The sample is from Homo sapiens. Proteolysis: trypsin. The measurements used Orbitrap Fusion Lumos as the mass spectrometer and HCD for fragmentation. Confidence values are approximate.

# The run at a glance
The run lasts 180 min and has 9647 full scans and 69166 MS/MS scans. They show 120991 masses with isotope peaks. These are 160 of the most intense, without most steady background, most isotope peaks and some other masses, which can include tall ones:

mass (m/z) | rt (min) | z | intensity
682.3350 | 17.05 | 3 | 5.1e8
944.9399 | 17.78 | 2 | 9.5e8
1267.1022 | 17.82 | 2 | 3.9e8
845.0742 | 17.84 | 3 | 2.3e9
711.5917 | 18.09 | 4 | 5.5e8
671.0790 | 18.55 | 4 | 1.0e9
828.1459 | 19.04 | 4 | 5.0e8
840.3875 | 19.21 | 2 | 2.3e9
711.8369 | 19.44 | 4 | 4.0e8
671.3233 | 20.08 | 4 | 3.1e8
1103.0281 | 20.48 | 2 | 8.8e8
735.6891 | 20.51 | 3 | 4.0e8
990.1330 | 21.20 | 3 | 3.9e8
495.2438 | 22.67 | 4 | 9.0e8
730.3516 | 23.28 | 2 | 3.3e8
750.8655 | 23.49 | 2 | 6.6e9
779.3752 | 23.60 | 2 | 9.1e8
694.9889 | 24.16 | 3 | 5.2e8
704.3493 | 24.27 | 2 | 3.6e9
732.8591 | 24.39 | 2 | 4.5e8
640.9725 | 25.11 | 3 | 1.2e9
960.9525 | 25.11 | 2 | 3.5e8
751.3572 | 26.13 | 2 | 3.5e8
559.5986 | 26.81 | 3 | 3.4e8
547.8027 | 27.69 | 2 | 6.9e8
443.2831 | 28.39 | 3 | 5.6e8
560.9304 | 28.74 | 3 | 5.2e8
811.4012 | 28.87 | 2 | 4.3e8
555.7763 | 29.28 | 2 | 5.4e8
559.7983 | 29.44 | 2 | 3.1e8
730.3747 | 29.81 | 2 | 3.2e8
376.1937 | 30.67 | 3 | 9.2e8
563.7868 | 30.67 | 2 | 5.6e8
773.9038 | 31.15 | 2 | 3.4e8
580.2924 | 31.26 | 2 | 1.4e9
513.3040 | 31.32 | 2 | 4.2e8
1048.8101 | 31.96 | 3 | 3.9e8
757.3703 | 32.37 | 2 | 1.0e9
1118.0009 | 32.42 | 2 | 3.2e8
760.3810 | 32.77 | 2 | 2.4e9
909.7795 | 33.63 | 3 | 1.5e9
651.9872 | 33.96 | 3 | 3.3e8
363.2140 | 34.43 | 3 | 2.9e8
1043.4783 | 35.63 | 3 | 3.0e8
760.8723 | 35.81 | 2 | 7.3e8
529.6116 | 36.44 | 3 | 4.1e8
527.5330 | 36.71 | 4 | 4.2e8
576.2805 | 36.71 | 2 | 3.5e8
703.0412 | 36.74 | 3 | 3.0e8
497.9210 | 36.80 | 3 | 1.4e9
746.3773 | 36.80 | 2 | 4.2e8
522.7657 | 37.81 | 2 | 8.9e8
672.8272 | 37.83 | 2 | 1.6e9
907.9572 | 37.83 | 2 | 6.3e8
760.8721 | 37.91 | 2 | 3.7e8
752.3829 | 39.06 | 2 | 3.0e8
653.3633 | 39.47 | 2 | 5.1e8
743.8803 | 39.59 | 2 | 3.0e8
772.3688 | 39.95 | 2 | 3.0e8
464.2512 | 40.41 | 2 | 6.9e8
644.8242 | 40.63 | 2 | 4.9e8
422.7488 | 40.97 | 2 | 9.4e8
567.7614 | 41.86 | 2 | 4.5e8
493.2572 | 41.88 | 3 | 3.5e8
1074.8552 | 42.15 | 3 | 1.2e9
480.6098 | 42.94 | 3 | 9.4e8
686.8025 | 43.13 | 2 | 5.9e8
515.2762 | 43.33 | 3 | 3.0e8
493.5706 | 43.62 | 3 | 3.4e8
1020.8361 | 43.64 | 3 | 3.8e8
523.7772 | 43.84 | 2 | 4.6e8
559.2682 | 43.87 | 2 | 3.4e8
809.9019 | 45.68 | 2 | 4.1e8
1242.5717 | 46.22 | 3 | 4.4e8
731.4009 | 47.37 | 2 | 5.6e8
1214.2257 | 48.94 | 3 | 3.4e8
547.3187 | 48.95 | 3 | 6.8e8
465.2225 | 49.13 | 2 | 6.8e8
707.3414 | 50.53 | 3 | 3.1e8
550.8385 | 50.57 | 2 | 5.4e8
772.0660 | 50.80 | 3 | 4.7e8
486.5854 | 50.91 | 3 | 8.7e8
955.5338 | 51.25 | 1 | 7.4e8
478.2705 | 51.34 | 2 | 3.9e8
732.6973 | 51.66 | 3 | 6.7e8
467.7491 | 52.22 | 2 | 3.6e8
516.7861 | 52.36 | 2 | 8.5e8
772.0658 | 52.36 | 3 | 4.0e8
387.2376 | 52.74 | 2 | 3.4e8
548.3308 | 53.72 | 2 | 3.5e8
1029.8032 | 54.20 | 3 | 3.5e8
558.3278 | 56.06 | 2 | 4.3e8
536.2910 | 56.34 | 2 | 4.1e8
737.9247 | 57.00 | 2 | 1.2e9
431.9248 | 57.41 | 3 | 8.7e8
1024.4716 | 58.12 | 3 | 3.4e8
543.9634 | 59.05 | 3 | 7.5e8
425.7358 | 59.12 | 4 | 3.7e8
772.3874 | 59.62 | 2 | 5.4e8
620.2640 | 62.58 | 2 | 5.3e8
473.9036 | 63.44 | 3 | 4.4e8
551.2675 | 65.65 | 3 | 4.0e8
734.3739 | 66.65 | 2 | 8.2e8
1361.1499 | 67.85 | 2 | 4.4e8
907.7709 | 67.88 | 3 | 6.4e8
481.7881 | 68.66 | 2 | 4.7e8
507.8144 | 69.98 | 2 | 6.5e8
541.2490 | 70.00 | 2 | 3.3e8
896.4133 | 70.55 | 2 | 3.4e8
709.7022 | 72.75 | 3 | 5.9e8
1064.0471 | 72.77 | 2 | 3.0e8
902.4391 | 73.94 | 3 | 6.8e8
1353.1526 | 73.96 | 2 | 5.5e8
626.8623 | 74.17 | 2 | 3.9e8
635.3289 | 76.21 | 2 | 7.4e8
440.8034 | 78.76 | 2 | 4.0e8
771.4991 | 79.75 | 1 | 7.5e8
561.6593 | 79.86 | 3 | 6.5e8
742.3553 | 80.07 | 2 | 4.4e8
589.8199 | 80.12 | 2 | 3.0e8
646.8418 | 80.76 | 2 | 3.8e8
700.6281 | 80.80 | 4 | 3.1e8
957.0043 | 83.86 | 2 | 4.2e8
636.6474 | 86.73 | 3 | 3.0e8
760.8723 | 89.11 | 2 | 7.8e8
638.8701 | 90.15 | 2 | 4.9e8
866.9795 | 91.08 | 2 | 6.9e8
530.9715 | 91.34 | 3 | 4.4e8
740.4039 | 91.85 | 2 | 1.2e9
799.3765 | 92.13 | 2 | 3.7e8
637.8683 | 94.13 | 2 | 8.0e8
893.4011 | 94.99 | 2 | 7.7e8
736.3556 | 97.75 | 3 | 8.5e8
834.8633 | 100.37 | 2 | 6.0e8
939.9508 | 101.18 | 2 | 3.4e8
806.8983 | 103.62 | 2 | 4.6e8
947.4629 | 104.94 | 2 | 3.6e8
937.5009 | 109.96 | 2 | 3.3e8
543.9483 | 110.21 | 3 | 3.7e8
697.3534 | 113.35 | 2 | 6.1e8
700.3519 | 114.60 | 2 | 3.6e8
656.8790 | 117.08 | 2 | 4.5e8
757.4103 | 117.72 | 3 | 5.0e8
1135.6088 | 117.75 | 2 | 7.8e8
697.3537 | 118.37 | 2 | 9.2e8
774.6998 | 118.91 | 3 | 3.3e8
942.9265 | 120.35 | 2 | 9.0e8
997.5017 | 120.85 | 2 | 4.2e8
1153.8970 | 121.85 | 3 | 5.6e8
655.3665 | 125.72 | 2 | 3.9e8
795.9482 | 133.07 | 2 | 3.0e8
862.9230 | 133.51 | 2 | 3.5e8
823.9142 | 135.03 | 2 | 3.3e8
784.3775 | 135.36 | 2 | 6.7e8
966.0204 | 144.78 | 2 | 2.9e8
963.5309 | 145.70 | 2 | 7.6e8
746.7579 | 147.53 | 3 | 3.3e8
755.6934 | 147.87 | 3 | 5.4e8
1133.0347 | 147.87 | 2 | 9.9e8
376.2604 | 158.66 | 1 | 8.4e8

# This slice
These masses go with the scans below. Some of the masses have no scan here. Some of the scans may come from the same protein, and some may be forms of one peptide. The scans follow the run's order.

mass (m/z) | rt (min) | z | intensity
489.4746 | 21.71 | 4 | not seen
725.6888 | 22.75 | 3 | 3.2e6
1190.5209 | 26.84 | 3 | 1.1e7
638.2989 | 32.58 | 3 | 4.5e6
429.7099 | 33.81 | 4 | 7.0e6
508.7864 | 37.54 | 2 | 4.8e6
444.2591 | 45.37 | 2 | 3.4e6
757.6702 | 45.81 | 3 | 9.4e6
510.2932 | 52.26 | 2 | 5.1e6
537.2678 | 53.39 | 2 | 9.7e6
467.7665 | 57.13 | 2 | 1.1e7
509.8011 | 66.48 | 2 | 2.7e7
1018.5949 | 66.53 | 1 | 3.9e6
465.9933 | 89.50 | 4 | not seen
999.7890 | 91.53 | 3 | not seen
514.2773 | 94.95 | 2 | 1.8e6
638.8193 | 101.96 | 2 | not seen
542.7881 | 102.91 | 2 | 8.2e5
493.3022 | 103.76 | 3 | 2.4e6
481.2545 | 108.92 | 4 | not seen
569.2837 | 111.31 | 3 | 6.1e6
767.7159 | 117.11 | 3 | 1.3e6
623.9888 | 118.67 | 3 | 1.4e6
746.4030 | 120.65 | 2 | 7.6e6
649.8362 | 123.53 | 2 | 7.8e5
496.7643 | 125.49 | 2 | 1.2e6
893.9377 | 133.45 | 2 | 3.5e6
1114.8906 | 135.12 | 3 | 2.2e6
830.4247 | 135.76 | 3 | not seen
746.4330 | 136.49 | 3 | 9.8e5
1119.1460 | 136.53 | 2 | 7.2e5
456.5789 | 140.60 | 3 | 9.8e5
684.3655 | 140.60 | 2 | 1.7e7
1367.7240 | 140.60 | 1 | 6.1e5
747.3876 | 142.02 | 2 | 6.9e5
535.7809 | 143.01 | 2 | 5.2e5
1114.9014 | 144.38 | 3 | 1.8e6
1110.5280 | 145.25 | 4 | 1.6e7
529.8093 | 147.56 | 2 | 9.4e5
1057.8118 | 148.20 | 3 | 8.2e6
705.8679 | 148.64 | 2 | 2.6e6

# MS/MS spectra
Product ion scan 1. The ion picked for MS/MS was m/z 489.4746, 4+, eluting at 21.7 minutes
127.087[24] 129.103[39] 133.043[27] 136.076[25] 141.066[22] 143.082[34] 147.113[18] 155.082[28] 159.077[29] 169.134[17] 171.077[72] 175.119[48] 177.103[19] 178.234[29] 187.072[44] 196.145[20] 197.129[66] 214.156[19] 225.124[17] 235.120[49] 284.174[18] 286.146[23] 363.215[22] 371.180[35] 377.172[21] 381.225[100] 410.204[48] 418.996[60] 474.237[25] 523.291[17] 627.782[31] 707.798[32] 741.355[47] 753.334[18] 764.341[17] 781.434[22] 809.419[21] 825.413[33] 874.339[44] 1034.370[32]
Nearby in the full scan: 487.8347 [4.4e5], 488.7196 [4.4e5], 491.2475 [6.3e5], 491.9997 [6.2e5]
Possible sequences:
* QLGELC[Carbamidomethyl]TERDPC[Carbamidomethyl]DPHK, probability 0.90
Source protein: CCN family member 2 (CCN2, P29279)
Matched peaks:
129.103 → y1-H2O
133.043 → immonium C(cam)
147.113 → y1
214.156 → a2
225.124 → b2-NH3
284.174 → y2
363.215 → y3-H2O
377.172 → y6^2
381.225 → y3
410.204 → b4-H2O
523.291 → b5-H2O
627.782 → y10^2
707.798 → y11^2
753.334 → y6
764.341 → y12^2

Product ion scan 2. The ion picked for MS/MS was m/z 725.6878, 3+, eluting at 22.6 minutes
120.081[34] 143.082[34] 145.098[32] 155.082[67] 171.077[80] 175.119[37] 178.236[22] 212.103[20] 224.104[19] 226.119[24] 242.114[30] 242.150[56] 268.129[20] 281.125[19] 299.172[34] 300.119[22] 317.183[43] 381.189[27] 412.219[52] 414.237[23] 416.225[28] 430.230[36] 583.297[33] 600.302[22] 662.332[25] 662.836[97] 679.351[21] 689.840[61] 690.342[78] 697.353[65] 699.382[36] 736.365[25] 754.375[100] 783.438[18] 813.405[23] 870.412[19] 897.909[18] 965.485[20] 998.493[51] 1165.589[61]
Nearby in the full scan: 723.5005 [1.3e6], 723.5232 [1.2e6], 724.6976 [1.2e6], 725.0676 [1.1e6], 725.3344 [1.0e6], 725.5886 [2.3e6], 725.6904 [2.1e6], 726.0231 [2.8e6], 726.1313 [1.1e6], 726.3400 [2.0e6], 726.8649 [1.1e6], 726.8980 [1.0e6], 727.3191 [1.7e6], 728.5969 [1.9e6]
Possible sequences:
* GPNGPQGPTGFP[Oxidation]GP[Oxidation]KGPP[Oxidation]GP[Oxidation]P[Oxidation]GK, probability 0.35
Source protein: Collagen alpha-1(V) chain (COL5A1, P20908), if the peptide is right
Matched peaks:
120.081 → immonium F
155.082 → b2
268.129 → int GPP[Oxidation]
299.172 → y3-H2O
317.183 → y3
412.219 → y4-H2O
430.230 → y4
583.297 → y12^2
600.302 → y6
697.353 → y7
754.375 → y8
1165.589 → y12

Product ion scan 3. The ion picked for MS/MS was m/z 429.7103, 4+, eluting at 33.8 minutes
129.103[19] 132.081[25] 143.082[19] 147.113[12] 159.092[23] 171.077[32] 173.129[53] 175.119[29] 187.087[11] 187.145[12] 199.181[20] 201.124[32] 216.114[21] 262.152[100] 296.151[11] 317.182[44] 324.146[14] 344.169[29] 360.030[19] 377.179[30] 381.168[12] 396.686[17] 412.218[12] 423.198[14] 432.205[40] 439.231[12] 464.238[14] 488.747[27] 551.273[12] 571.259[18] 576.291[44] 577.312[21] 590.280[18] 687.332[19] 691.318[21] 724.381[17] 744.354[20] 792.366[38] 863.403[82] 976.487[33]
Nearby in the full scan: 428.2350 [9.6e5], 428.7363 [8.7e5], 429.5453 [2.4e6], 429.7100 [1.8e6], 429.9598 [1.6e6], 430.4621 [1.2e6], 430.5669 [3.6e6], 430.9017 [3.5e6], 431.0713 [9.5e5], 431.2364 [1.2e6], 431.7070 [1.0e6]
Possible sequences:
* GWHWVGAHTLGHN[Deamidated]SR, probability 0.75
Source protein: N-acetylmuramoyl-L-alanine amidase (PGLYRP2, Q96PD5), if the peptide is right
Matched peaks:
159.092 → immonium W
175.119 → y1
216.114 → a2
262.152 → y2
377.179 → y3
381.168 → b3
423.198 → int LGHN[Deamidated]
571.259 → y5

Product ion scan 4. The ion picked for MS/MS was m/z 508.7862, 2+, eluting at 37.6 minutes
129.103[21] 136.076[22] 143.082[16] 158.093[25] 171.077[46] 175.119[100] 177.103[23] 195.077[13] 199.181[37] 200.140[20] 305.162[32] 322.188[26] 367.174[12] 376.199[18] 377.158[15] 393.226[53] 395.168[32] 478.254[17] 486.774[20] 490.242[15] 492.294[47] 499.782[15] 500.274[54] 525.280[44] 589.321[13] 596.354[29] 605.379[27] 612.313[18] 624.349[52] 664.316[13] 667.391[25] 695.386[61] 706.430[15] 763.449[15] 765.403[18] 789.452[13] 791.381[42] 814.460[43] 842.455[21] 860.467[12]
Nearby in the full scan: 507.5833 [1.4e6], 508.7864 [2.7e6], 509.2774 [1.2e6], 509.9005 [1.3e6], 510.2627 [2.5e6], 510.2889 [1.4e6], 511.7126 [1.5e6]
Possible sequences:
* QLPERAFR, probability 0.80
Source protein: Gastric inhibitory polypeptide receptor (GIPR, P48546), if the peptide is right
Matched peaks:
158.093 → y1-NH3
175.119 → y1
305.162 → y2-NH3
322.188 → y2
376.199 → y3-NH3
393.226 → y3
499.782 → precursor-H2O^2
500.274 → precursor-NH3^2
596.354 → a5
624.349 → b5
667.391 → a6
695.386 → b6
814.460 → a7
842.455 → b7

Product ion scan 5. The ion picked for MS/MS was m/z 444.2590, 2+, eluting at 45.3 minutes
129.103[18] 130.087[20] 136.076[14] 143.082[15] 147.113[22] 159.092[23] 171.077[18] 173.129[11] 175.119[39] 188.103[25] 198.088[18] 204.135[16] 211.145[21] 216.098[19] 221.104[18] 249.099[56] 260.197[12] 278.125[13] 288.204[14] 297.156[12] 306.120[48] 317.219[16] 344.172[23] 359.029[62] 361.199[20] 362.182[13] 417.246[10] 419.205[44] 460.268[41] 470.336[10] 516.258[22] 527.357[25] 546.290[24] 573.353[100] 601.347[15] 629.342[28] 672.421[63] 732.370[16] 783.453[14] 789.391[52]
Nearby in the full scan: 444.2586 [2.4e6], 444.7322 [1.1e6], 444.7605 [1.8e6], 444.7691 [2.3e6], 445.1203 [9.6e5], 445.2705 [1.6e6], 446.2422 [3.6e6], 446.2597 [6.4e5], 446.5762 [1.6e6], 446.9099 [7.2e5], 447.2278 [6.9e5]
Possible sequences:
* NTVLVWR, probability 0.99
Source protein: Platelet-derived growth factor C (PDGFC, Q9NRA1)
Matched peaks:
159.092 → immonium W
175.119 → y1
188.103 → a2
198.088 → b2-H2O
216.098 → b2
297.156 → b3-H2O
344.172 → y2-NH3
361.199 → y2
460.268 → y3
573.353 → y4
672.421 → y5

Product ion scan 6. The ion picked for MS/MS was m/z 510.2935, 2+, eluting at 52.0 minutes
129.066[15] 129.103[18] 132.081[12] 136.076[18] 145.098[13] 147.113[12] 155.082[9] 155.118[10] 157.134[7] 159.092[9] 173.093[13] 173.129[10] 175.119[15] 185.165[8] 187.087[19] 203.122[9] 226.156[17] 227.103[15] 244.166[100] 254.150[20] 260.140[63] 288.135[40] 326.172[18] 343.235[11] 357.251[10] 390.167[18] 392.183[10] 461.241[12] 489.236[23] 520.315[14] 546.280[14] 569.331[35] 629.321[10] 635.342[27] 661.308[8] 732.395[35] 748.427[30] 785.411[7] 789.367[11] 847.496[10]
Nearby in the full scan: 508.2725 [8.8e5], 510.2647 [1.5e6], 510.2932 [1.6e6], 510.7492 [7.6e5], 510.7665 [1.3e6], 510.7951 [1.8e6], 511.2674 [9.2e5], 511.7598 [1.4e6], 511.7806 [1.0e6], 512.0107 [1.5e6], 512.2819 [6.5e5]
Possible sequences:
* ATVLN[Deamidated]YLPK, probability 0.99
Source protein: Alpha-2-macroglobulin (A2M, P01023) (or a close relative)
Matched peaks:
129.103 → y1-H2O
136.076 → immonium Y
145.098 → a2
147.113 → y1
155.082 → b2-H2O
173.093 → b2
226.156 → y2-H2O
244.166 → y2
254.150 → b3-H2O
357.251 → y3
392.183 → int LN[Deamidated]Y
489.236 → int N[Deamidated]YLP
520.315 → y4
635.342 → y5
748.427 → y6
847.496 → y7

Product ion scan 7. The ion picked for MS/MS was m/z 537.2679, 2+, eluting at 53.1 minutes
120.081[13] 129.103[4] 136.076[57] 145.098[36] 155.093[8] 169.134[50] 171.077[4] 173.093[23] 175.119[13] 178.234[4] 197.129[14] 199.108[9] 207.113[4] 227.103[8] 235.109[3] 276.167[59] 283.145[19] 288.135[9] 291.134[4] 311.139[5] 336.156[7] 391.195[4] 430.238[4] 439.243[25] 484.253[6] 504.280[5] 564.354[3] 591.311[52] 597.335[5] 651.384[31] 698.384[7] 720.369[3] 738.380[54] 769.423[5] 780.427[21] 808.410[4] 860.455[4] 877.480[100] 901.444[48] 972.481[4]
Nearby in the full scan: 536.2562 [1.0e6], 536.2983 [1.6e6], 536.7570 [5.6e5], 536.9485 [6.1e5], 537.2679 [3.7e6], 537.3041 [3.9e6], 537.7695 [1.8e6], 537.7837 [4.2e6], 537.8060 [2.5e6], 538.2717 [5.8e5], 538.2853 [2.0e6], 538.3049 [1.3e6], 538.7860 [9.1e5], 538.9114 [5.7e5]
Possible sequences:
* TAYFSLDTR, probability 0.99
Source protein: Cadherin-1 (CDH1, P12830)
Matched peaks:
120.081 → immonium F
136.076 → immonium Y
145.098 → a2
173.093 → b2
175.119 → y1
207.113 → int AY-CO
235.109 → int AY
276.167 → y2
283.145 → int YF-CO
311.139 → int YF
336.156 → b3
391.195 → y3
504.280 → y4
591.311 → y5
720.369 → y6-H2O
738.380 → y6
901.444 → y7
972.481 → y8

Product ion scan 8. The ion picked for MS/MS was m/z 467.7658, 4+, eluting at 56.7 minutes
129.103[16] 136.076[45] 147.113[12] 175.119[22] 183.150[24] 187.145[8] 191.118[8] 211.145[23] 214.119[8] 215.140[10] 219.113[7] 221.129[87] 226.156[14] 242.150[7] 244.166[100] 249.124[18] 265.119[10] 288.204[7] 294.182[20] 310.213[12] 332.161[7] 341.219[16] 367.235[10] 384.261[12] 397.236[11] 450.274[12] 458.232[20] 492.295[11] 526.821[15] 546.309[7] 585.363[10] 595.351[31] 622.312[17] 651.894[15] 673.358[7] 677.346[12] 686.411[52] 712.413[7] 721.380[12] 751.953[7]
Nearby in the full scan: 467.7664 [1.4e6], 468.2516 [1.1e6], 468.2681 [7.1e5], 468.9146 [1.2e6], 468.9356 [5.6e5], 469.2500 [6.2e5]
Possible sequences:
* YEASLIHALRPAGAQLR at M+2, probability 0.90
Source protein: Wnt inhibitory factor 1 (WIF1, Q9Y5W5)
Matched peaks:
136.076 → immonium Y
175.119 → y1
265.119 → a2
288.204 → y2
397.236 → y11^3
526.821 → y10^2
595.351 → y11^2
651.894 → y12^2
677.346 → b6
712.413 → y7
751.953 → y14^2

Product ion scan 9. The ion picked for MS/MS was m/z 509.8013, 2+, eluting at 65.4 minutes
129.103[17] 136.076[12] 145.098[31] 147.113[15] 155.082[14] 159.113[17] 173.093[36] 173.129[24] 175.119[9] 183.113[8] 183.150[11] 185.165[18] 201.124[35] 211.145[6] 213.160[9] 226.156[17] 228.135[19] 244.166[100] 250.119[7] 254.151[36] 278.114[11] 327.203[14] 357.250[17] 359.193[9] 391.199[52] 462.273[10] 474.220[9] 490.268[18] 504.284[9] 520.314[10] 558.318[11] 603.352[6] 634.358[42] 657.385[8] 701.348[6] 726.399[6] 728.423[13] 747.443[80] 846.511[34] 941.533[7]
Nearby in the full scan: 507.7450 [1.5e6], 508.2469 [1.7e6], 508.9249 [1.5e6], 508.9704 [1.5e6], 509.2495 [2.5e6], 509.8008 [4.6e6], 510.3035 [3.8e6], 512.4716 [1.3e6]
Compared with scan 6, this peptide measures about 0.98 Da lighter. Recurring here: that scan's b2, y1, y2, y3 and y4. Moved by the same mass: that scan's y5 to 634.358, y6 to 747.443, y7 to 846.511.
Possible sequences:
* ATVLNYLPK, probability 0.99
Source protein: Alpha-2-macroglobulin (A2M, P01023) (or a close relative)
Matched peaks:
129.103 → y1-H2O
136.076 → immonium Y
145.098 → a2
147.113 → y1
155.082 → b2-H2O
173.093 → b2
173.129 → int TV-CO
183.113 → int TV-H2O
183.150 → int LP-CO
185.165 → int VL-CO
201.124 → int TV
211.145 → int LP
213.160 → int VL
226.156 → y2-H2O
228.135 → int LN
244.166 → y2
250.119 → int NY-CO
254.151 → b3-H2O
278.114 → int NY
327.203 → int VLN
357.250 → y3
391.199 → int LNY
490.268 → int VLNY
504.284 → int LNYL
520.314 → y4
634.358 → y5
747.443 → y6
846.511 → y7

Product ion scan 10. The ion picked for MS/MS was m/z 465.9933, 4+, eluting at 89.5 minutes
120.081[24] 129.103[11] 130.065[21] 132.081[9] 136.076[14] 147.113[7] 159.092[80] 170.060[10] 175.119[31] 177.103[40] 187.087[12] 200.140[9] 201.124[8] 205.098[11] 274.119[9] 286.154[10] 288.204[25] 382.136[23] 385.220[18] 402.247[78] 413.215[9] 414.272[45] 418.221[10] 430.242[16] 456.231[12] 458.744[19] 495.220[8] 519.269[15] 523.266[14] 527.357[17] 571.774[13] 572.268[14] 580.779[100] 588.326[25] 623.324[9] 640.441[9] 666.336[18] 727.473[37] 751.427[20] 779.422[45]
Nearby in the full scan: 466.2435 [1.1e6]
Possible sequences:
* RFNTFIHEDIWNIR, probability 0.99
Source protein: Ribonuclease 4 (RNASE4, P34096)
Matched peaks:
120.081 → immonium F
159.092 → immonium W
175.119 → y1
286.154 → y4-NH3^2
288.204 → y2
382.136 → int HED
385.220 → y3-NH3
402.247 → y3
418.221 → b3
458.744 → b7^2
495.220 → int IHED
519.269 → b4
523.266 → b8^2
571.774 → b9-H2O^2
572.268 → b9-NH3^2
580.779 → b9^2
588.326 → y4
666.336 → b5
751.427 → a6
779.422 → b6

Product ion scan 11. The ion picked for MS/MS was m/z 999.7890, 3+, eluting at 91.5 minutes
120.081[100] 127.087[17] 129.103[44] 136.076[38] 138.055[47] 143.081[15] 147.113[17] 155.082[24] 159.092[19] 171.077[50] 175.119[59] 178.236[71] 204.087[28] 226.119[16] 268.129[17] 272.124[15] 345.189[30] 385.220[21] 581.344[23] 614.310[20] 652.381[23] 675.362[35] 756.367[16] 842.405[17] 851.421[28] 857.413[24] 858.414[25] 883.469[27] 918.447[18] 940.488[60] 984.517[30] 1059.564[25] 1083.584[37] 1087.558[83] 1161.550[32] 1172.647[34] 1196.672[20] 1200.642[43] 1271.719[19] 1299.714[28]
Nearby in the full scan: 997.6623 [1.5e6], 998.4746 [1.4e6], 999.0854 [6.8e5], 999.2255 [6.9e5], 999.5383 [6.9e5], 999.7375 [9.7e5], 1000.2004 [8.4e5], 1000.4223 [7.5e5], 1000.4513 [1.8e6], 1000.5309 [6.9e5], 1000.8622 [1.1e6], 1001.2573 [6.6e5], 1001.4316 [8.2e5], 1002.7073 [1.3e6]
Possible sequences: unassigned

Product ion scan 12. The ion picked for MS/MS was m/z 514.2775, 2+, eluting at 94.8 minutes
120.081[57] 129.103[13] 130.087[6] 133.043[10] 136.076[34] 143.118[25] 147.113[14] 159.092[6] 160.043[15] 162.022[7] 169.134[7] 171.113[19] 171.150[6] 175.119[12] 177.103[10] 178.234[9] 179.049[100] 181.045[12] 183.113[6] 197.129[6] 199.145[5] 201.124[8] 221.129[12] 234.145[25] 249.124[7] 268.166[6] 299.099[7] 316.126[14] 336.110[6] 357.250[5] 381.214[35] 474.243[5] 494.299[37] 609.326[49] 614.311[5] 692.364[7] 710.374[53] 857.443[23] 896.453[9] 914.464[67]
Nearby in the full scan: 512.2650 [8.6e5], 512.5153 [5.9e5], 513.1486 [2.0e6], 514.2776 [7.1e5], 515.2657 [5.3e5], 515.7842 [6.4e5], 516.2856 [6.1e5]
Possible sequences:
* LGFTDLFSK, probability 0.99
Source protein: Kallistatin (SERPINA4, P29622)
Matched peaks:
120.081 → immonium F
129.103 → y1-H2O
130.087 → y1-NH3
143.118 → a2
147.113 → y1
171.113 → b2
221.129 → int FT-CO
234.145 → y2
249.124 → int FT
381.214 → y3
494.299 → y4
609.326 → y5
692.364 → y6-H2O
710.374 → y6
857.443 → y7
896.453 → y8-H2O
914.464 → y8

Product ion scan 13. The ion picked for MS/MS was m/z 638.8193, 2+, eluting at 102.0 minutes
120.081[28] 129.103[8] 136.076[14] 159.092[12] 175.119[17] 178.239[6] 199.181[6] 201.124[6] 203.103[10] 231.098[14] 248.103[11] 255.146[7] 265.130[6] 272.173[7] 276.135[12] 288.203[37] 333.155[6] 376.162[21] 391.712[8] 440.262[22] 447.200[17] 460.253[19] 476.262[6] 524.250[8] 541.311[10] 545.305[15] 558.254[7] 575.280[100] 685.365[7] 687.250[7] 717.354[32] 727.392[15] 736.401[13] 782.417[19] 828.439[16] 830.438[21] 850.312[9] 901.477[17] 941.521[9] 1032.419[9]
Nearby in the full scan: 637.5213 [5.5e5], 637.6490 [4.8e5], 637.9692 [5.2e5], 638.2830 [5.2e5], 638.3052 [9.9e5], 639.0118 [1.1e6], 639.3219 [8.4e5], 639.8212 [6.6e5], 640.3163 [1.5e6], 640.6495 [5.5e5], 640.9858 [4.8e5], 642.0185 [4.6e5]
Possible sequences:
* [Carbamyl]-GFQALGDAADIR, probability 0.85
Source protein: Metalloproteinase inhibitor 1 (TIMP1, P01033)
Matched peaks:
120.081 → immonium F
175.119 → y1
248.103 → b2
288.203 → y2
376.162 → b3
447.200 → b4
460.253 → int FQAL
545.305 → y5
717.354 → y7
830.438 → y8
901.477 → y9

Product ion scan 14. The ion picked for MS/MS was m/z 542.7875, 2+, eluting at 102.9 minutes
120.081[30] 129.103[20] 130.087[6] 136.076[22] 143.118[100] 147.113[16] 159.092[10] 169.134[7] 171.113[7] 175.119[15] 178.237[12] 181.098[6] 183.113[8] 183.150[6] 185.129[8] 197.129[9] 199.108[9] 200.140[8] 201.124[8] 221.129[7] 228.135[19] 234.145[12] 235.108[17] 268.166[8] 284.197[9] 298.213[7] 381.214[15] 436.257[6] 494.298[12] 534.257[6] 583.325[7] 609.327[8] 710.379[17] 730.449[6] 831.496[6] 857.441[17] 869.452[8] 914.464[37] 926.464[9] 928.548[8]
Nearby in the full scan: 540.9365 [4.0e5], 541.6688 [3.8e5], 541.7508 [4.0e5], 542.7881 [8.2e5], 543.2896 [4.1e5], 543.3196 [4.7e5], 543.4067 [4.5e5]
Against scan 12, the neutral mass is about 57.02 Da heavier. The peaks in common include that scan's y1, y2, y3, y4, y5, y6, y7 and y8. Moved by the same mass: scan 12's b2 to 228.135.
Possible sequences:
* [Carbamidomethyl]-LGFTDLFSK, probability 0.85
Source protein: Kallistatin (SERPINA4, P29622)
Matched peaks:
120.081 → immonium F
129.103 → y1-H2O
130.087 → y1-NH3
143.118 → a1
147.113 → y1
171.113 → b1
200.140 → a2
228.135 → b2
234.145 → y2
235.108 → int FS
381.214 → y3
494.298 → y4
609.327 → y5
710.379 → y6
857.441 → y7
914.464 → y8

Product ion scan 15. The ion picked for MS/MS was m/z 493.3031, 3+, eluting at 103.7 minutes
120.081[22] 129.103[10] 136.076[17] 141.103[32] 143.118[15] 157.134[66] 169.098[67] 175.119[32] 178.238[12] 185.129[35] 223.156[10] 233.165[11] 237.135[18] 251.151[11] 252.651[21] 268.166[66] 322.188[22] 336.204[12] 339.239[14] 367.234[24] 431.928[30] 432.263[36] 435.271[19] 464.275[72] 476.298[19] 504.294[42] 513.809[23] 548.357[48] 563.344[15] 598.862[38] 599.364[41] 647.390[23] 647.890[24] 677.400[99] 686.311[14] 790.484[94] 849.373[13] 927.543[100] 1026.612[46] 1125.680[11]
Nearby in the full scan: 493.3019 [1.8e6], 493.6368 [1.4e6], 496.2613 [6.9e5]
Possible sequences:
* IAPAVVHIELFLR, probability 0.99
Source protein: Serine protease HTRA3 (HTRA3, P83110)
Matched peaks:
120.081 → immonium F
141.103 → int AP-CO
157.134 → a2
169.098 → int AP
175.119 → y1
185.129 → b2
223.156 → int HI-CO
237.135 → int VH
251.151 → int HI
268.166 → int PAV
336.204 → int VVH
367.234 → int PAVV
431.928 → y11^3
432.263 → y11^3 iso1
435.271 → y3
464.275 → y7^2
504.294 → int PAVVH
513.809 → y8^2
548.357 → y4
563.344 → y9^2
598.862 → y10^2
599.364 → y10^2 iso1
647.390 → y11^2
647.890 → y11^2 iso1
677.400 → y5
790.484 → y6
927.543 → y7
1026.612 → y8
1125.680 → y9

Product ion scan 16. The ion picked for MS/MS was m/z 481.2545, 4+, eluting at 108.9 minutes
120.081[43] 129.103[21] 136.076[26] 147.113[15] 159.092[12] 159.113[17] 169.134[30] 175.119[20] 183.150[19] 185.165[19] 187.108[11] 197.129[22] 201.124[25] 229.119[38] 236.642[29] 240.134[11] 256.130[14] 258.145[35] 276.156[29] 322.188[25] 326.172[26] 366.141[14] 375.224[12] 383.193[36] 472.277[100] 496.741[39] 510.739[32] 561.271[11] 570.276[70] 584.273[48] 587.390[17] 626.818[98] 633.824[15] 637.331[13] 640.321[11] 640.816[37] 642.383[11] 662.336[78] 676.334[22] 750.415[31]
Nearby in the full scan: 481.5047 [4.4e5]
Possible sequences:
* VSVQLEASPAFLAVPVEK, carrying a calcium ion in place of two protons (+37.947 Da) at an undetermined site, probability 0.40
Source protein: Alpha-2-macroglobulin (A2M, P01023), if the peptide is right
Matched peaks:
120.081 → immonium F
129.103 → y1-H2O
147.113 → y1
159.113 → a2
187.108 → b2
236.642 → y4^2
256.130 → int ASP
258.145 → y2-H2O
276.156 → y2
326.172 → int PVE
375.224 → y3
472.277 → y4
642.383 → y6

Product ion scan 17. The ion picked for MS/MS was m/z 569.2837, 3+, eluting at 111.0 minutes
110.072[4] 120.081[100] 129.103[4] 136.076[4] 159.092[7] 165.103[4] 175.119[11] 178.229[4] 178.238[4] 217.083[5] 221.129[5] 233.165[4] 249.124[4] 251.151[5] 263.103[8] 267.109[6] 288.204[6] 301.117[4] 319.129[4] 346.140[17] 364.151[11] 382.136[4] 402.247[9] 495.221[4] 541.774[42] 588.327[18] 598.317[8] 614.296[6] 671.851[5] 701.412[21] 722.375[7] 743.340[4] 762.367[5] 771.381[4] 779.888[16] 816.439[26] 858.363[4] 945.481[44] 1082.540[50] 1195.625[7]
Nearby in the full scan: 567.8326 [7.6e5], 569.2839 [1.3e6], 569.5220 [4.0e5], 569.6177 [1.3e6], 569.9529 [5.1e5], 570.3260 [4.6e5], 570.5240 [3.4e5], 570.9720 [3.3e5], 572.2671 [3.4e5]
Relative to scan 10, the neutral mass is about 155.11 Da lighter. Shared peaks include that scan's y1, y2, y3 and y4. Shifted by that mass: that scan's b3 to 263.103 (b2 here), b4 to 364.151 (b3 here).
Possible sequences:
* FN[Deamidated]TFIHEDIWNIR, probability 0.99
Source protein: Ribonuclease 4 (RNASE4, P34096)
Matched peaks:
110.072 → immonium H
120.081 → immonium F
159.092 → immonium W
175.119 → y1
217.083 → int N[Deamidated]T
221.129 → int TF-CO
249.124 → int TF
251.151 → int IH
263.103 → b2
267.109 → int HE
288.204 → y2
346.140 → b3-H2O
364.151 → b3
382.136 → int HED
402.247 → y3
495.221 → int IHED
541.774 → y8^2
588.327 → y4
598.317 → y9^2
671.851 → y10^2
701.412 → y5
722.375 → y11^2
771.381 → y12-NH3^2
779.888 → y12^2
816.439 → y6
945.481 → y7
1082.540 → y8
1195.625 → y9

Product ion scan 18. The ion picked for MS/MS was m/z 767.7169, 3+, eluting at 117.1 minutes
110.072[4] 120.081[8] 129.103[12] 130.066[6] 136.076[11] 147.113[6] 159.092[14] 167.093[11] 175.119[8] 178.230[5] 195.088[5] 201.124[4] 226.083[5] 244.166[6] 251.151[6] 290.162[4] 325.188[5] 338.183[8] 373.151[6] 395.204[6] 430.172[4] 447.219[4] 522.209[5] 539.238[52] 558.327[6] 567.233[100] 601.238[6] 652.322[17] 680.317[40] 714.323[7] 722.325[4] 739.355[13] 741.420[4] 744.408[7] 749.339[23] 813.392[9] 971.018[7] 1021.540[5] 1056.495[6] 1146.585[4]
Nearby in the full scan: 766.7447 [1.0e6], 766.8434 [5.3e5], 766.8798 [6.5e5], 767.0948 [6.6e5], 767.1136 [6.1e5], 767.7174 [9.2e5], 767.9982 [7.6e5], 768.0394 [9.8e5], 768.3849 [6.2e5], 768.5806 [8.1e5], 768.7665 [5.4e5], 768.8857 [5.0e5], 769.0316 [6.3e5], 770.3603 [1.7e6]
Possible sequences:
* [Carbamyl]-EGAHYLVWGVSSDLWGEKPK, probability 0.60
Source protein: Complement C3 (C3, Q2UVX4, Bos taurus), a common contaminant, if the peptide is right
Matched peaks:
110.072 → immonium H
129.103 → y1-H2O
136.076 → immonium Y
147.113 → y1
159.092 → immonium W
244.166 → y2
558.327 → y5
601.238 → b5
714.323 → b6
744.408 → y6
813.392 → b7
1056.495 → b9
1146.585 → y10

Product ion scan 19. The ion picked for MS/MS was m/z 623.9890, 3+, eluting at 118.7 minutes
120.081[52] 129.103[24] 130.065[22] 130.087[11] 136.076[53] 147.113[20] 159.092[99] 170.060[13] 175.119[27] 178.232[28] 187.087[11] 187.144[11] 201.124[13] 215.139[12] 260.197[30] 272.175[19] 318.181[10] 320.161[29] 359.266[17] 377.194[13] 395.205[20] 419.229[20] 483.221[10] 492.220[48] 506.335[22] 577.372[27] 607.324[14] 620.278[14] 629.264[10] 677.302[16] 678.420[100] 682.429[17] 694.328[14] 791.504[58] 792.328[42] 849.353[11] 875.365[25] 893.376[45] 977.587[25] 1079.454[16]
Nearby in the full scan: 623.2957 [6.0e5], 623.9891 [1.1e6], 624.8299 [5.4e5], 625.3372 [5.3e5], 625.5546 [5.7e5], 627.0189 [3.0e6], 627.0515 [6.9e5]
Possible sequences:
* YGRN[Deamidated]QGN[Deamidated]TWLTAFVLK, probability 0.90
* YGRNQ[Deamidated]GN[Deamidated]TWLTAFVLK, probability 0.05
Source protein: Alpha-2-macroglobulin (A2M, P01023) (or a close relative)
Matched peaks, assuming the first:
120.081 → immonium F
129.103 → y1-H2O
130.087 → y1-NH3
136.076 → immonium Y
147.113 → y1
159.092 → immonium W
187.144 → int LT-CO
215.139 → int LT
260.197 → y2
318.181 → int AFV
320.161 → int TAF
359.266 → y3
377.194 → b3
419.229 → int TAFV
492.220 → b4
506.335 → y4
577.372 → y5
620.278 → b5
677.302 → b6
678.420 → y6
791.504 → y7
792.328 → b7
875.365 → b8-H2O
893.376 → b8
977.587 → y8
1079.454 → b9

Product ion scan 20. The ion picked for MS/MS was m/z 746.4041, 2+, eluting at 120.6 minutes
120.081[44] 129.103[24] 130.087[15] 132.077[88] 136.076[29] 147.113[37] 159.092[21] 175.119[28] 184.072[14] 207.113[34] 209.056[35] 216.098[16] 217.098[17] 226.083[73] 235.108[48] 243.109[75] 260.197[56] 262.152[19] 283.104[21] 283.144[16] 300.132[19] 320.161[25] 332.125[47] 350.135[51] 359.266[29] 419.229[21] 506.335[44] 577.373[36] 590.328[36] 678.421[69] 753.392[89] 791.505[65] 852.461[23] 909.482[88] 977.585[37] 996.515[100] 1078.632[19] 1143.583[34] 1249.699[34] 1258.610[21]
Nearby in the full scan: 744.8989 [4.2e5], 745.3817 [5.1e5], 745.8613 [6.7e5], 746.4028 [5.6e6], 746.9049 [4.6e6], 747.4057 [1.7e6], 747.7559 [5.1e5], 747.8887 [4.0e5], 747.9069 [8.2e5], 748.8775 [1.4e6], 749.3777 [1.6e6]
Relative to scan 19, the neutral mass is about 378.15 Da lighter. Shared peaks include scan 19's y1, y2, y3, y4, y5, y6, y7 and y8.
Possible sequences:
* NQGNTWLTAFVLK, probability 0.99
Source protein: Alpha-2-macroglobulin (A2M, P01023) (or a close relative)
Matched peaks:
120.081 → immonium F
129.103 → y1-H2O
130.087 → y1-NH3
147.113 → y1
159.092 → immonium W
216.098 → int NT
226.083 → b2-NH3
243.109 → b2
260.197 → y2
283.104 → b3-NH3
300.132 → b3
320.161 → int TAF
359.266 → y3
419.229 → int TAFV
506.335 → y4
577.373 → y5
678.421 → y6
791.505 → y7
977.585 → y8
1078.632 → y9
1249.699 → y11

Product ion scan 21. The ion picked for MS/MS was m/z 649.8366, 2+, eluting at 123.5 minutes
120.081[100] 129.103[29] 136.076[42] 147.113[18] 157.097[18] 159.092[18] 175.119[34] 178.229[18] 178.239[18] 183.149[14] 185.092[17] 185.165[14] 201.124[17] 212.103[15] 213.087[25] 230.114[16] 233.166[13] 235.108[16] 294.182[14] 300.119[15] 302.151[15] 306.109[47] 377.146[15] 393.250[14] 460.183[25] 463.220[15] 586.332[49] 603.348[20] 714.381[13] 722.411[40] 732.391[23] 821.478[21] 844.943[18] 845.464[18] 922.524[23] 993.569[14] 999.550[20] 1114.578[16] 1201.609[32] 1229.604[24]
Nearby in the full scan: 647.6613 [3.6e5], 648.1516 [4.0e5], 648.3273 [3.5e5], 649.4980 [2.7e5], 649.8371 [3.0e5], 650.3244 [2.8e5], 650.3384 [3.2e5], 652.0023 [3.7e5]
Possible sequences:
* [Carbamyl]-DFATVYVEAIK, probability 0.75
Source protein: Apolipoprotein A-I (APOA1, P15497, Bos taurus), a common contaminant, if the peptide is right
Matched peaks:
120.081 → immonium F
129.103 → y1-H2O
136.076 → immonium Y
147.113 → y1
306.109 → b2
377.146 → b3
460.183 → b4-H2O
463.220 → int YVEA
722.411 → y6
821.478 → y7
922.524 → y8
993.569 → y9

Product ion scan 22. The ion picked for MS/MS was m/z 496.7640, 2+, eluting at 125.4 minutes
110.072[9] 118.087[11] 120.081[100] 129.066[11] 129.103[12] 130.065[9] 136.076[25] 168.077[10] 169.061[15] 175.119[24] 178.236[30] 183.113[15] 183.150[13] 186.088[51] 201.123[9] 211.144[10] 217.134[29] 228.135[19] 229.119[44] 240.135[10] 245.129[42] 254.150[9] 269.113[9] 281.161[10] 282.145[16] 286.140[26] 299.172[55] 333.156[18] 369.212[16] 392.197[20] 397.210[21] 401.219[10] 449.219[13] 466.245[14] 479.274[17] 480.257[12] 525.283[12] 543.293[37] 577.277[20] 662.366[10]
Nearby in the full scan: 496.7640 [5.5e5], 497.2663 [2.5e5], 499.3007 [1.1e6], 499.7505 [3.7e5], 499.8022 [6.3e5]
Possible sequences:
* QGIPFFGQV, probability 0.98
Source protein: Alpha-2-macroglobulin (A2M, P01023)
Matched peaks:
118.087 → y1
120.081 → immonium F
168.077 → b2-H2O
169.061 → b2-NH3
183.150 → int IP-CO
186.088 → b2
211.144 → int IP
217.134 → int PF-CO
228.135 → y2-H2O
229.119 → y2-NH3
245.129 → int PF
281.161 → b3-H2O
282.145 → b3-NH3
286.140 → y3-NH3
299.172 → b3
333.156 → int FGQ
392.197 → int PFF
449.219 → int PFFG
525.283 → b5-H2O
543.293 → b5
577.277 → int PFFGQ

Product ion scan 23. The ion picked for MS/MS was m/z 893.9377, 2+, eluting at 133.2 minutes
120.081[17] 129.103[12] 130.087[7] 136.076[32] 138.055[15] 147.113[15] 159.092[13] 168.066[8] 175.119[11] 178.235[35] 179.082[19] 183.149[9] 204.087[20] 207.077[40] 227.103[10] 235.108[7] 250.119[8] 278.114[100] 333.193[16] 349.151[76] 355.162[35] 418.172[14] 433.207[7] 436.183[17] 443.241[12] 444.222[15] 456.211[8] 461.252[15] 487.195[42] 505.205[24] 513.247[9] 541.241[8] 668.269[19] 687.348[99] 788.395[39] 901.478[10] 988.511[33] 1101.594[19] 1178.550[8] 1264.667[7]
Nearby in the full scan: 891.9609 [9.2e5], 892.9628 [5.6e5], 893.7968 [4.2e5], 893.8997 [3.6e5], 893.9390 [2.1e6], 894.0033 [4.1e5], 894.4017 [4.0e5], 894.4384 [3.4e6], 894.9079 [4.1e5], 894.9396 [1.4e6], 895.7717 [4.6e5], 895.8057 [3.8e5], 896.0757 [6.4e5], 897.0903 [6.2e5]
Possible sequences:
* [Carbamyl]-YAASSYLSLTPEQWK, probability 0.90
Source protein: Immunoglobulin lambda-1 light chain (P0DOX8) (or a close relative)
Matched peaks:
129.103 → y1-H2O
130.087 → y1-NH3
136.076 → immonium Y
147.113 → y1
159.092 → immonium W
179.082 → a1
207.077 → b1
227.103 → int PE
250.119 → a2
278.114 → b2
333.193 → y2
349.151 → b3
355.162 → int PEQ
418.172 → b4-H2O
436.183 → b4
443.241 → y3-H2O
444.222 → y3-NH3
456.211 → int TPEQ
461.252 → y3
505.205 → b5-H2O
541.241 → int PEQW
668.269 → b6-H2O
687.348 → y5
788.395 → y6
901.478 → y7
988.511 → y8
1101.594 → y9
1264.667 → y10

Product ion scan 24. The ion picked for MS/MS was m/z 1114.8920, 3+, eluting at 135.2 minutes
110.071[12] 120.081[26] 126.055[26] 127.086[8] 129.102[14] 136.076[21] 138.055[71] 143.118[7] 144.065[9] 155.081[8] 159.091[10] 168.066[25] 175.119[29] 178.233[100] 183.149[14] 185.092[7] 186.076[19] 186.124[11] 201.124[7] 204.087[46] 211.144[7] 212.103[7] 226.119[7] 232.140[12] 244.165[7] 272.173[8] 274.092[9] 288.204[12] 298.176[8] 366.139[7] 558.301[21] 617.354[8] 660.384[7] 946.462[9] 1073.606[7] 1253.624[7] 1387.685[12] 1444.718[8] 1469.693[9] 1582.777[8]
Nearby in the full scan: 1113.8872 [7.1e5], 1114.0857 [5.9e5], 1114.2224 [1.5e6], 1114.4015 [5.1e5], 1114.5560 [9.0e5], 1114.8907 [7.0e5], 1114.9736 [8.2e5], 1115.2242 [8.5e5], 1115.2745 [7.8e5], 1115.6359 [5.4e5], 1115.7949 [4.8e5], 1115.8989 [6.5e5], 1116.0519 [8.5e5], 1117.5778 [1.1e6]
Possible sequences:
* NVPLSSGSGFIMSEAGLIITN[Deamidated]AHVVSSN[Deamidated]SAAPGR, probability 0.60
Source protein: Serine protease HTRA3 (HTRA3, P83110), if the peptide is right
Matched peaks:
110.071 → immonium H
120.081 → immonium F
175.119 → y1
186.124 → a2
226.119 → int APG
232.140 → y2
298.176 → int PLS
558.301 → y6
946.462 → b10
1253.624 → y13
1469.693 → y15
1582.777 → y16

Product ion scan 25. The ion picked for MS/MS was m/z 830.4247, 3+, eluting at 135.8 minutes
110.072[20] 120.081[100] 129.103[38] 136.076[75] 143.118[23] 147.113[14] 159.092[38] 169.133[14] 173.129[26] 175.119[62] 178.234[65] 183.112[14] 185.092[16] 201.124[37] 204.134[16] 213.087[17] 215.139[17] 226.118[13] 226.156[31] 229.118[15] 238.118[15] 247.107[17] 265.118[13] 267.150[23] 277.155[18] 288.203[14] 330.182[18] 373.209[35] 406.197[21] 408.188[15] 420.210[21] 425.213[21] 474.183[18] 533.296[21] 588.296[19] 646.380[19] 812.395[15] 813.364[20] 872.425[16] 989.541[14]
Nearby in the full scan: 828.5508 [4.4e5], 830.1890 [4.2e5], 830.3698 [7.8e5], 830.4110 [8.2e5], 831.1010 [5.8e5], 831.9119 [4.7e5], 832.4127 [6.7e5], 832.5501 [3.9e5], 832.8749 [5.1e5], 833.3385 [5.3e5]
Possible sequences:
* VTFFGGSSSSPVNTFQTVLITDGK, probability 0.90
Source protein: Sushi, nidogen and EGF-like domain-containing protein 1 (SNED1, Q8TER0)
Matched peaks:
120.081 → immonium F
129.103 → y1-H2O
147.113 → y1
173.129 → a2
183.112 → b2-H2O
201.124 → b2
204.134 → y2
267.150 → y5^2
330.182 → b3-H2O
420.210 → y4
533.296 → y5
646.380 → y6

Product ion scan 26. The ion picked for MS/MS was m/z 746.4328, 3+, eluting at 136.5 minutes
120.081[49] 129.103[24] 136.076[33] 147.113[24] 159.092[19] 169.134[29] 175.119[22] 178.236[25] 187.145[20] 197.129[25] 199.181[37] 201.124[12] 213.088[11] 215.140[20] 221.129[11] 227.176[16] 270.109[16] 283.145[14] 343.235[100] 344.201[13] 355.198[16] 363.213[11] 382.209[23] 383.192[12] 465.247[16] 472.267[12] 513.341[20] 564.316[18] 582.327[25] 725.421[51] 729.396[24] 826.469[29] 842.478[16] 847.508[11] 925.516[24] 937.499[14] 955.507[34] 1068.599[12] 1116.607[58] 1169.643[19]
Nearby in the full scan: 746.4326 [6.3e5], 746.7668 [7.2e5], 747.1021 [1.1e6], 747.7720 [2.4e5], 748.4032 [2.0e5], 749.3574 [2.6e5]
Possible sequences:
* LLPVGQTVFITIETPDGIPVK, probability 0.90
Source protein: Complement C3 (C3, Q2UVX4, Bos taurus), a common contaminant
Matched peaks:
120.081 → immonium F
129.103 → y1-H2O
147.113 → y1
169.134 → int PV-CO
187.145 → int IT-CO
197.129 → int PV
199.181 → a2
201.124 → int TV
213.088 → int PD
215.140 → int IT
227.176 → b2
270.109 → int PDG
343.235 → y3
363.213 → y7^2
382.209 → int PVGQ
383.192 → int PDGI
513.341 → y5
582.327 → int PVGQTV
725.421 → y7
826.469 → y8
937.499 → y9-H2O
955.507 → y9
1068.599 → y10
1169.643 → y11

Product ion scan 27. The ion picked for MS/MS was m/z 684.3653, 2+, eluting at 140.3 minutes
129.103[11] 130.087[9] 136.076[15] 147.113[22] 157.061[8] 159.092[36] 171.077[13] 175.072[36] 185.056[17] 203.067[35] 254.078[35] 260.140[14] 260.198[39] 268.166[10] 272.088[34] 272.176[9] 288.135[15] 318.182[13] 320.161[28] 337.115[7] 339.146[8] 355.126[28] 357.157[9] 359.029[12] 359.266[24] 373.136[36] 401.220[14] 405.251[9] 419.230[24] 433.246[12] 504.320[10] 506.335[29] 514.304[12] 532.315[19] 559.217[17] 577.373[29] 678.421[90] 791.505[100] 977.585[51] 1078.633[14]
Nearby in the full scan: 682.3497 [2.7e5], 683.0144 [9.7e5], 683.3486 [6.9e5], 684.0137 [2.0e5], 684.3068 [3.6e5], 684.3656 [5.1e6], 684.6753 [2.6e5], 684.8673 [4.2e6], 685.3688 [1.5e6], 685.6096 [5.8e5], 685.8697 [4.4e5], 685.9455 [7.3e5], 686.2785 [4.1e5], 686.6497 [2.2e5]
Possible sequences:
* DSSTWLTAFVLK, probability 0.99
Source protein: Complement C4-A (C4A, P0C0L4)
Matched peaks:
129.103 → y1-H2O
130.087 → y1-NH3
147.113 → y1
159.092 → immonium W
175.072 → a2
185.056 → b2-H2O
203.067 → b2
260.140 → int TW-CO
260.198 → y2
272.088 → b3-H2O
288.135 → int TW
318.182 → int AFV
320.161 → int TAF
359.266 → y3
373.136 → b4-H2O
401.220 → int TWL
419.230 → int TAFV
433.246 → int LTAF
506.335 → y4
559.217 → b5-H2O
577.373 → y5
678.421 → y6
791.505 → y7
977.585 → y8
1078.633 → y9

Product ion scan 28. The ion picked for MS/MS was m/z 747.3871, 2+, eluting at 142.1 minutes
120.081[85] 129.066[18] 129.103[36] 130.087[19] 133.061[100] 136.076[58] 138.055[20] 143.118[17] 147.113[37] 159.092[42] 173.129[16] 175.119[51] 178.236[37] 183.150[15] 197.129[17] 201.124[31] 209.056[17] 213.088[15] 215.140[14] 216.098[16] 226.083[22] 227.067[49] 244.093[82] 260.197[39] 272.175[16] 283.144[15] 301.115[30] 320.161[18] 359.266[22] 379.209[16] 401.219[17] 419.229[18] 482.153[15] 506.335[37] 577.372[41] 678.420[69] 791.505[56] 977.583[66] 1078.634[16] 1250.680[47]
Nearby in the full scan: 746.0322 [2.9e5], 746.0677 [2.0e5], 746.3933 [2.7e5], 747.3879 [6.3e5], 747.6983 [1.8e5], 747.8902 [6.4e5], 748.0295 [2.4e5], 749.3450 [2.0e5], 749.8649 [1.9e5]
Relative to scan 20, the neutral mass is about 1.97 Da heavier. Shared peaks include that scan's y2, y3, y4, y5, y6, y7, y8 and y9.
Possible sequences:
* N[Deamidated]QGN[Deamidated]TWLTAFVLK, probability 0.80
* NQ[Deamidated]GN[Deamidated]TWLTAFVLK, probability 0.20
Source protein: Alpha-2-macroglobulin (A2M, P01023) (or a close relative)
Matched peaks, assuming the first:
120.081 → immonium F
129.103 → y1-H2O
130.087 → y1-NH3
147.113 → y1
159.092 → immonium W
197.129 → int LT-H2O
215.140 → int LT
216.098 → a2
226.083 → b2-H2O
227.067 → b2-NH3
244.093 → b2
260.197 → y2
301.115 → b3
320.161 → int TAF
359.266 → y3
401.219 → int TWL
419.229 → int TAFV
506.335 → y4
577.372 → y5
678.420 → y6
791.505 → y7
977.583 → y8
1078.634 → y9
1250.680 → y11

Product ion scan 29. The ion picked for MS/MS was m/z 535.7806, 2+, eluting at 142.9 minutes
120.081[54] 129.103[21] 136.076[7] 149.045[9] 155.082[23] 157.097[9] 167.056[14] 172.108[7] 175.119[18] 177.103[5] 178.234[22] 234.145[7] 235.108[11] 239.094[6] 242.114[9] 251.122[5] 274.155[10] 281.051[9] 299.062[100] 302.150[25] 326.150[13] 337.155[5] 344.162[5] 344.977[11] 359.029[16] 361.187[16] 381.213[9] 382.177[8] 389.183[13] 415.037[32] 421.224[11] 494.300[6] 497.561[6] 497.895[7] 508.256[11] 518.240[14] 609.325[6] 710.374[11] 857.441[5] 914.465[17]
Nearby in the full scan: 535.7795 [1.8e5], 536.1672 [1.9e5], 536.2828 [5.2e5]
Against scan 14, this peptide measures about 14.01 Da lighter. Recurring here: that scan's y2, y3, y4, y5, y6, y7 and y8. Shifted by that mass: scan 14's b1 to 157.097.
Possible sequences:
* [Carbamyl]-LGFTDLFSK, probability 0.90
Source protein: Kallistatin (SERPINA4, P29622)
Matched peaks:
120.081 → immonium F
129.103 → a1
157.097 → b1
234.145 → y2
361.187 → b3
381.213 → y3
494.300 → y4
609.325 → y5
710.374 → y6
857.441 → y7
914.465 → y8

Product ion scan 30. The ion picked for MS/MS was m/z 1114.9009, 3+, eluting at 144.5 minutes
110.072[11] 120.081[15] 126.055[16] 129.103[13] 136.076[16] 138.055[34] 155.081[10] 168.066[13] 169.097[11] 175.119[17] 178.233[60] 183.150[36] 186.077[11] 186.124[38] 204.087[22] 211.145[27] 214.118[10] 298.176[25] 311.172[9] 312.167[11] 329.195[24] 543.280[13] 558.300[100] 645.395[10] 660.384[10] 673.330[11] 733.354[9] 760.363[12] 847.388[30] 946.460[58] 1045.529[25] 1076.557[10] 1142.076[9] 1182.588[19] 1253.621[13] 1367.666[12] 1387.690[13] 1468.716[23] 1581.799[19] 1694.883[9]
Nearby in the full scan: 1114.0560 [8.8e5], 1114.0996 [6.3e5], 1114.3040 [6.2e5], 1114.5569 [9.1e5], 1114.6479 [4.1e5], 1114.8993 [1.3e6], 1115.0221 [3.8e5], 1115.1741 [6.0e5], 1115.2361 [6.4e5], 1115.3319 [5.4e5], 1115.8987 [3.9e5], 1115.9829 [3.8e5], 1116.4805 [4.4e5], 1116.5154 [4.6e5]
Possible sequences:
* NVPLSSGSGFIMSEAGLIITNAHVVSSN[Deamidated]SAAPGR at M+1, probability 0.90
Source protein: Serine protease HTRA3 (HTRA3, P83110)
Matched peaks:
110.072 → immonium H
120.081 → immonium F
155.081 → int PG
169.097 → int AP
175.119 → y1
183.150 → int PL-CO
186.124 → a2
211.145 → int PL
214.118 → b2
298.176 → int PLS
311.172 → b3
312.167 → y3-NH3
329.195 → y3
558.300 → y6
673.330 → y7
760.363 → y8
847.388 → y9
946.460 → b10
1045.529 → y11
1076.557 → y22^2
1142.076 → y23^2
1182.588 → y12
1253.621 → y13
1367.666 → y14
1468.716 → y15
1581.799 → y16
1694.883 → y17

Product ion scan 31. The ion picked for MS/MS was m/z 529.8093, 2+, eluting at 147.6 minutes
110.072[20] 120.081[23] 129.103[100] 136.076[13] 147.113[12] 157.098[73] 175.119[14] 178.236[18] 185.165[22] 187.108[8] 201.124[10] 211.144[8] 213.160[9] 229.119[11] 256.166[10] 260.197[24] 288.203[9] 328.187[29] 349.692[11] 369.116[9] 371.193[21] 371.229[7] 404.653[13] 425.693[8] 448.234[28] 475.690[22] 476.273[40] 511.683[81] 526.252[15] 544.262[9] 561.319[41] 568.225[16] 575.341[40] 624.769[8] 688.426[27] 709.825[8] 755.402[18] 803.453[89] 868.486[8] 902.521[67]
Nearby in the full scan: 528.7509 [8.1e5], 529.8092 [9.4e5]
Possible sequences:
* [Carbamyl]-IVDLVSELK, probability 0.90
Source protein: Kallistatin (SERPINA4, P29622)
Matched peaks:
129.103 → a1
147.113 → y1
157.098 → b1
185.165 → int LV-CO
187.108 → int VS
201.124 → int DL-CO
213.160 → int LV
229.119 → int DL
256.166 → b2
260.197 → y2
328.187 → int VDL
371.193 → b3
371.229 → y3-H2O
476.273 → y4
575.341 → y5
688.426 → y6
803.453 → y7
902.521 → y8

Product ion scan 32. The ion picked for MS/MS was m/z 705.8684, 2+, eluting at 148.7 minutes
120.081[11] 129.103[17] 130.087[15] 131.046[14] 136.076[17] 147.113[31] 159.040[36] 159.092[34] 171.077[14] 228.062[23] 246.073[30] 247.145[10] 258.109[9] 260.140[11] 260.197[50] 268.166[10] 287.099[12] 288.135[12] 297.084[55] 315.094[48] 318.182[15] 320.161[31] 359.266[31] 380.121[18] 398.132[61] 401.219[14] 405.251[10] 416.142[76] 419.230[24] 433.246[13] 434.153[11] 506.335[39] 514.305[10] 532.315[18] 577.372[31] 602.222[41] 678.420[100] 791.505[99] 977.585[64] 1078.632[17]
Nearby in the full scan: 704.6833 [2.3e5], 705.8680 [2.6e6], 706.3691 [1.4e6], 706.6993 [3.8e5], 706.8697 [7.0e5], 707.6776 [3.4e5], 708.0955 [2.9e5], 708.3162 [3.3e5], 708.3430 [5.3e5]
Against scan 27, the neutral mass is about 43.01 Da heavier. Recurring here: scan 27's y2, y3, y4, y5, y6, y7, y8 and y9. Moved by the same mass: scan 27's b2 to 246.073.
Possible sequences:
* [Carbamyl]-DSSTWLTAFVLK, probability 0.90
Source protein: Complement C4-A (C4A, P0C0L4)
Matched peaks:
120.081 → immonium F
129.103 → y1-H2O
130.087 → y1-NH3
131.046 → a1
147.113 → y1
159.040 → b1
159.092 → immonium W
228.062 → b2-H2O
246.073 → b2
247.145 → int FV
260.140 → int TW-CO
260.197 → y2
288.135 → int TW
315.094 → b3-H2O
318.182 → int AFV
320.161 → int TAF
359.266 → y3
401.219 → int TWL
416.142 → b4-H2O
419.230 → int TAFV
433.246 → int LTAF
434.153 → b4
506.335 → y4
577.372 → y5
602.222 → b5-H2O
678.420 → y6
791.505 → y7
977.585 → y8
1078.632 → y9

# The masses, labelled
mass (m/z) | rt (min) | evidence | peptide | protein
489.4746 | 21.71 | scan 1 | QLGELC[Carbamidomethyl]TERDPC[Carbamidomethyl]DPHK | CCN2
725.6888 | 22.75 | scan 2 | GPNGPQGPTGFP[Oxidation]GP[Oxidation]KGPP[Oxidation]GP[Oxidation]P[Oxidation]GK (only a guess) | COL5A1, if the peptide is right
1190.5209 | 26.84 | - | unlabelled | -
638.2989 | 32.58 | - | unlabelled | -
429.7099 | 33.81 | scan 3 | GWHWVGAHTLGHN[Deamidated]SR (uncertain) | PGLYRP2, if the peptide is right
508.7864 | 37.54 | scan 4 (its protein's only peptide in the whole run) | QLPERAFR (uncertain) | GIPR, if the peptide is right (rests on one peptide)
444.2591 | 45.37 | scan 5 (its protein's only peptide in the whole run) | NTVLVWR | PDGFC (rests on one peptide)
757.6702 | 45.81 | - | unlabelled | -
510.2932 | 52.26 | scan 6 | ATVLN[Deamidated]YLPK | A2M (or a close relative)
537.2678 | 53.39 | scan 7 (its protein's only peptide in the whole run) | TAYFSLDTR | CDH1 (rests on one peptide)
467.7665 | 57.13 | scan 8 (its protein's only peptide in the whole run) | YEASLIHALRPAGAQLR at M+2 | WIF1 (rests on one peptide)
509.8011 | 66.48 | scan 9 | ATVLNYLPK | A2M (or a close relative)
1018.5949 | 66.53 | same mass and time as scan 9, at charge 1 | ATVLNYLPK | A2M (or a close relative)
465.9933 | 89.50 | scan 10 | RFNTFIHEDIWNIR | RNASE4
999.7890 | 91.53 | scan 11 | unlabelled | -
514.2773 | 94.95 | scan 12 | LGFTDLFSK | SERPINA4
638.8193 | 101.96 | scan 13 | [Carbamyl]-GFQALGDAADIR | TIMP1
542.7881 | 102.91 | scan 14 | [Carbamidomethyl]-LGFTDLFSK | SERPINA4
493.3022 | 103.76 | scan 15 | IAPAVVHIELFLR | HTRA3
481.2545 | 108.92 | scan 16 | VSVQLEASPAFLAVPVEK plus a calcium ion in place of two protons (+37.947 Da), site not determined (only a guess) | A2M, if the peptide is right
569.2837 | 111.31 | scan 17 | FN[Deamidated]TFIHEDIWNIR | RNASE4
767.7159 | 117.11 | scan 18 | [Carbamyl]-EGAHYLVWGVSSDLWGEKPK (uncertain) | C3 of Bos taurus, a contaminant, if the peptide is right
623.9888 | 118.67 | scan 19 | YGRN[Deamidated]QGN[Deamidated]TWLTAFVLK (site uncertain) | A2M (or a close relative)
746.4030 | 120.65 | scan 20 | NQGNTWLTAFVLK | A2M (or a close relative)
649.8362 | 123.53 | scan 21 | [Carbamyl]-DFATVYVEAIK (uncertain) | APOA1 of Bos taurus, a contaminant, if the peptide is right
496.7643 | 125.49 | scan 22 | QGIPFFGQV | A2M
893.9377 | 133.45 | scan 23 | [Carbamyl]-YAASSYLSLTPEQWK | Immunoglobulin lambda-1 light chain (P0DOX8) (or a close relative)
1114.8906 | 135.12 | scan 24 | NVPLSSGSGFIMSEAGLIITN[Deamidated]AHVVSSN[Deamidated]SAAPGR (uncertain) | HTRA3, if the peptide is right
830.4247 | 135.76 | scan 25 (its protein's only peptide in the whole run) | VTFFGGSSSSPVNTFQTVLITDGK | SNED1 (rests on one peptide)
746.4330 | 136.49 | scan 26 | LLPVGQTVFITIETPDGIPVK | C3 of Bos taurus, a contaminant
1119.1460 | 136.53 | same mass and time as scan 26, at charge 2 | LLPVGQTVFITIETPDGIPVK | C3 of Bos taurus, a contaminant
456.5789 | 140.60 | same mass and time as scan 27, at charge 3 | DSSTWLTAFVLK | C4A
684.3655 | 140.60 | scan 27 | DSSTWLTAFVLK | C4A
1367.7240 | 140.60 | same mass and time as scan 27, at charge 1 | DSSTWLTAFVLK | C4A
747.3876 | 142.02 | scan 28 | N[Deamidated]QGN[Deamidated]TWLTAFVLK (site uncertain) | A2M (or a close relative)
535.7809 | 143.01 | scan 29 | [Carbamyl]-LGFTDLFSK | SERPINA4
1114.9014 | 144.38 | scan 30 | NVPLSSGSGFIMSEAGLIITNAHVVSSN[Deamidated]SAAPGR at M+1 | HTRA3
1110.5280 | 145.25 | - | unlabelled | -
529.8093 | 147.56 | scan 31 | [Carbamyl]-IVDLVSELK | SERPINA4
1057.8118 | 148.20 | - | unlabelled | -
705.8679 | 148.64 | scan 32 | [Carbamyl]-DSSTWLTAFVLK | C4A

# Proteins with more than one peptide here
- Scans 6, 9, 19, 20, 22 and 28: 4 peptides of Alpha-2-macroglobulin (A2M, P01023). These scans cover residues 361-369, 812-820 and 1032-1047 of its 1474 residues. 3 of the peptides could also come from a close relative. Scan 16 may belong here too.
- Scans 10 and 17: 2 peptides of Ribonuclease 4 (RNASE4, P34096). These scans cover residues 69-82 of its 147 residues.
- Scans 12, 14, 29 and 31: 2 peptides of Kallistatin (SERPINA4, P29622). These scans cover residues 194-202 and 336-344 of its 427 residues.
- Scans 15 and 30: 2 peptides of Serine protease HTRA3 (HTRA3, P83110). These scans cover residues 150-162 and 169-202 of its 453 residues. Scan 24 may belong here too.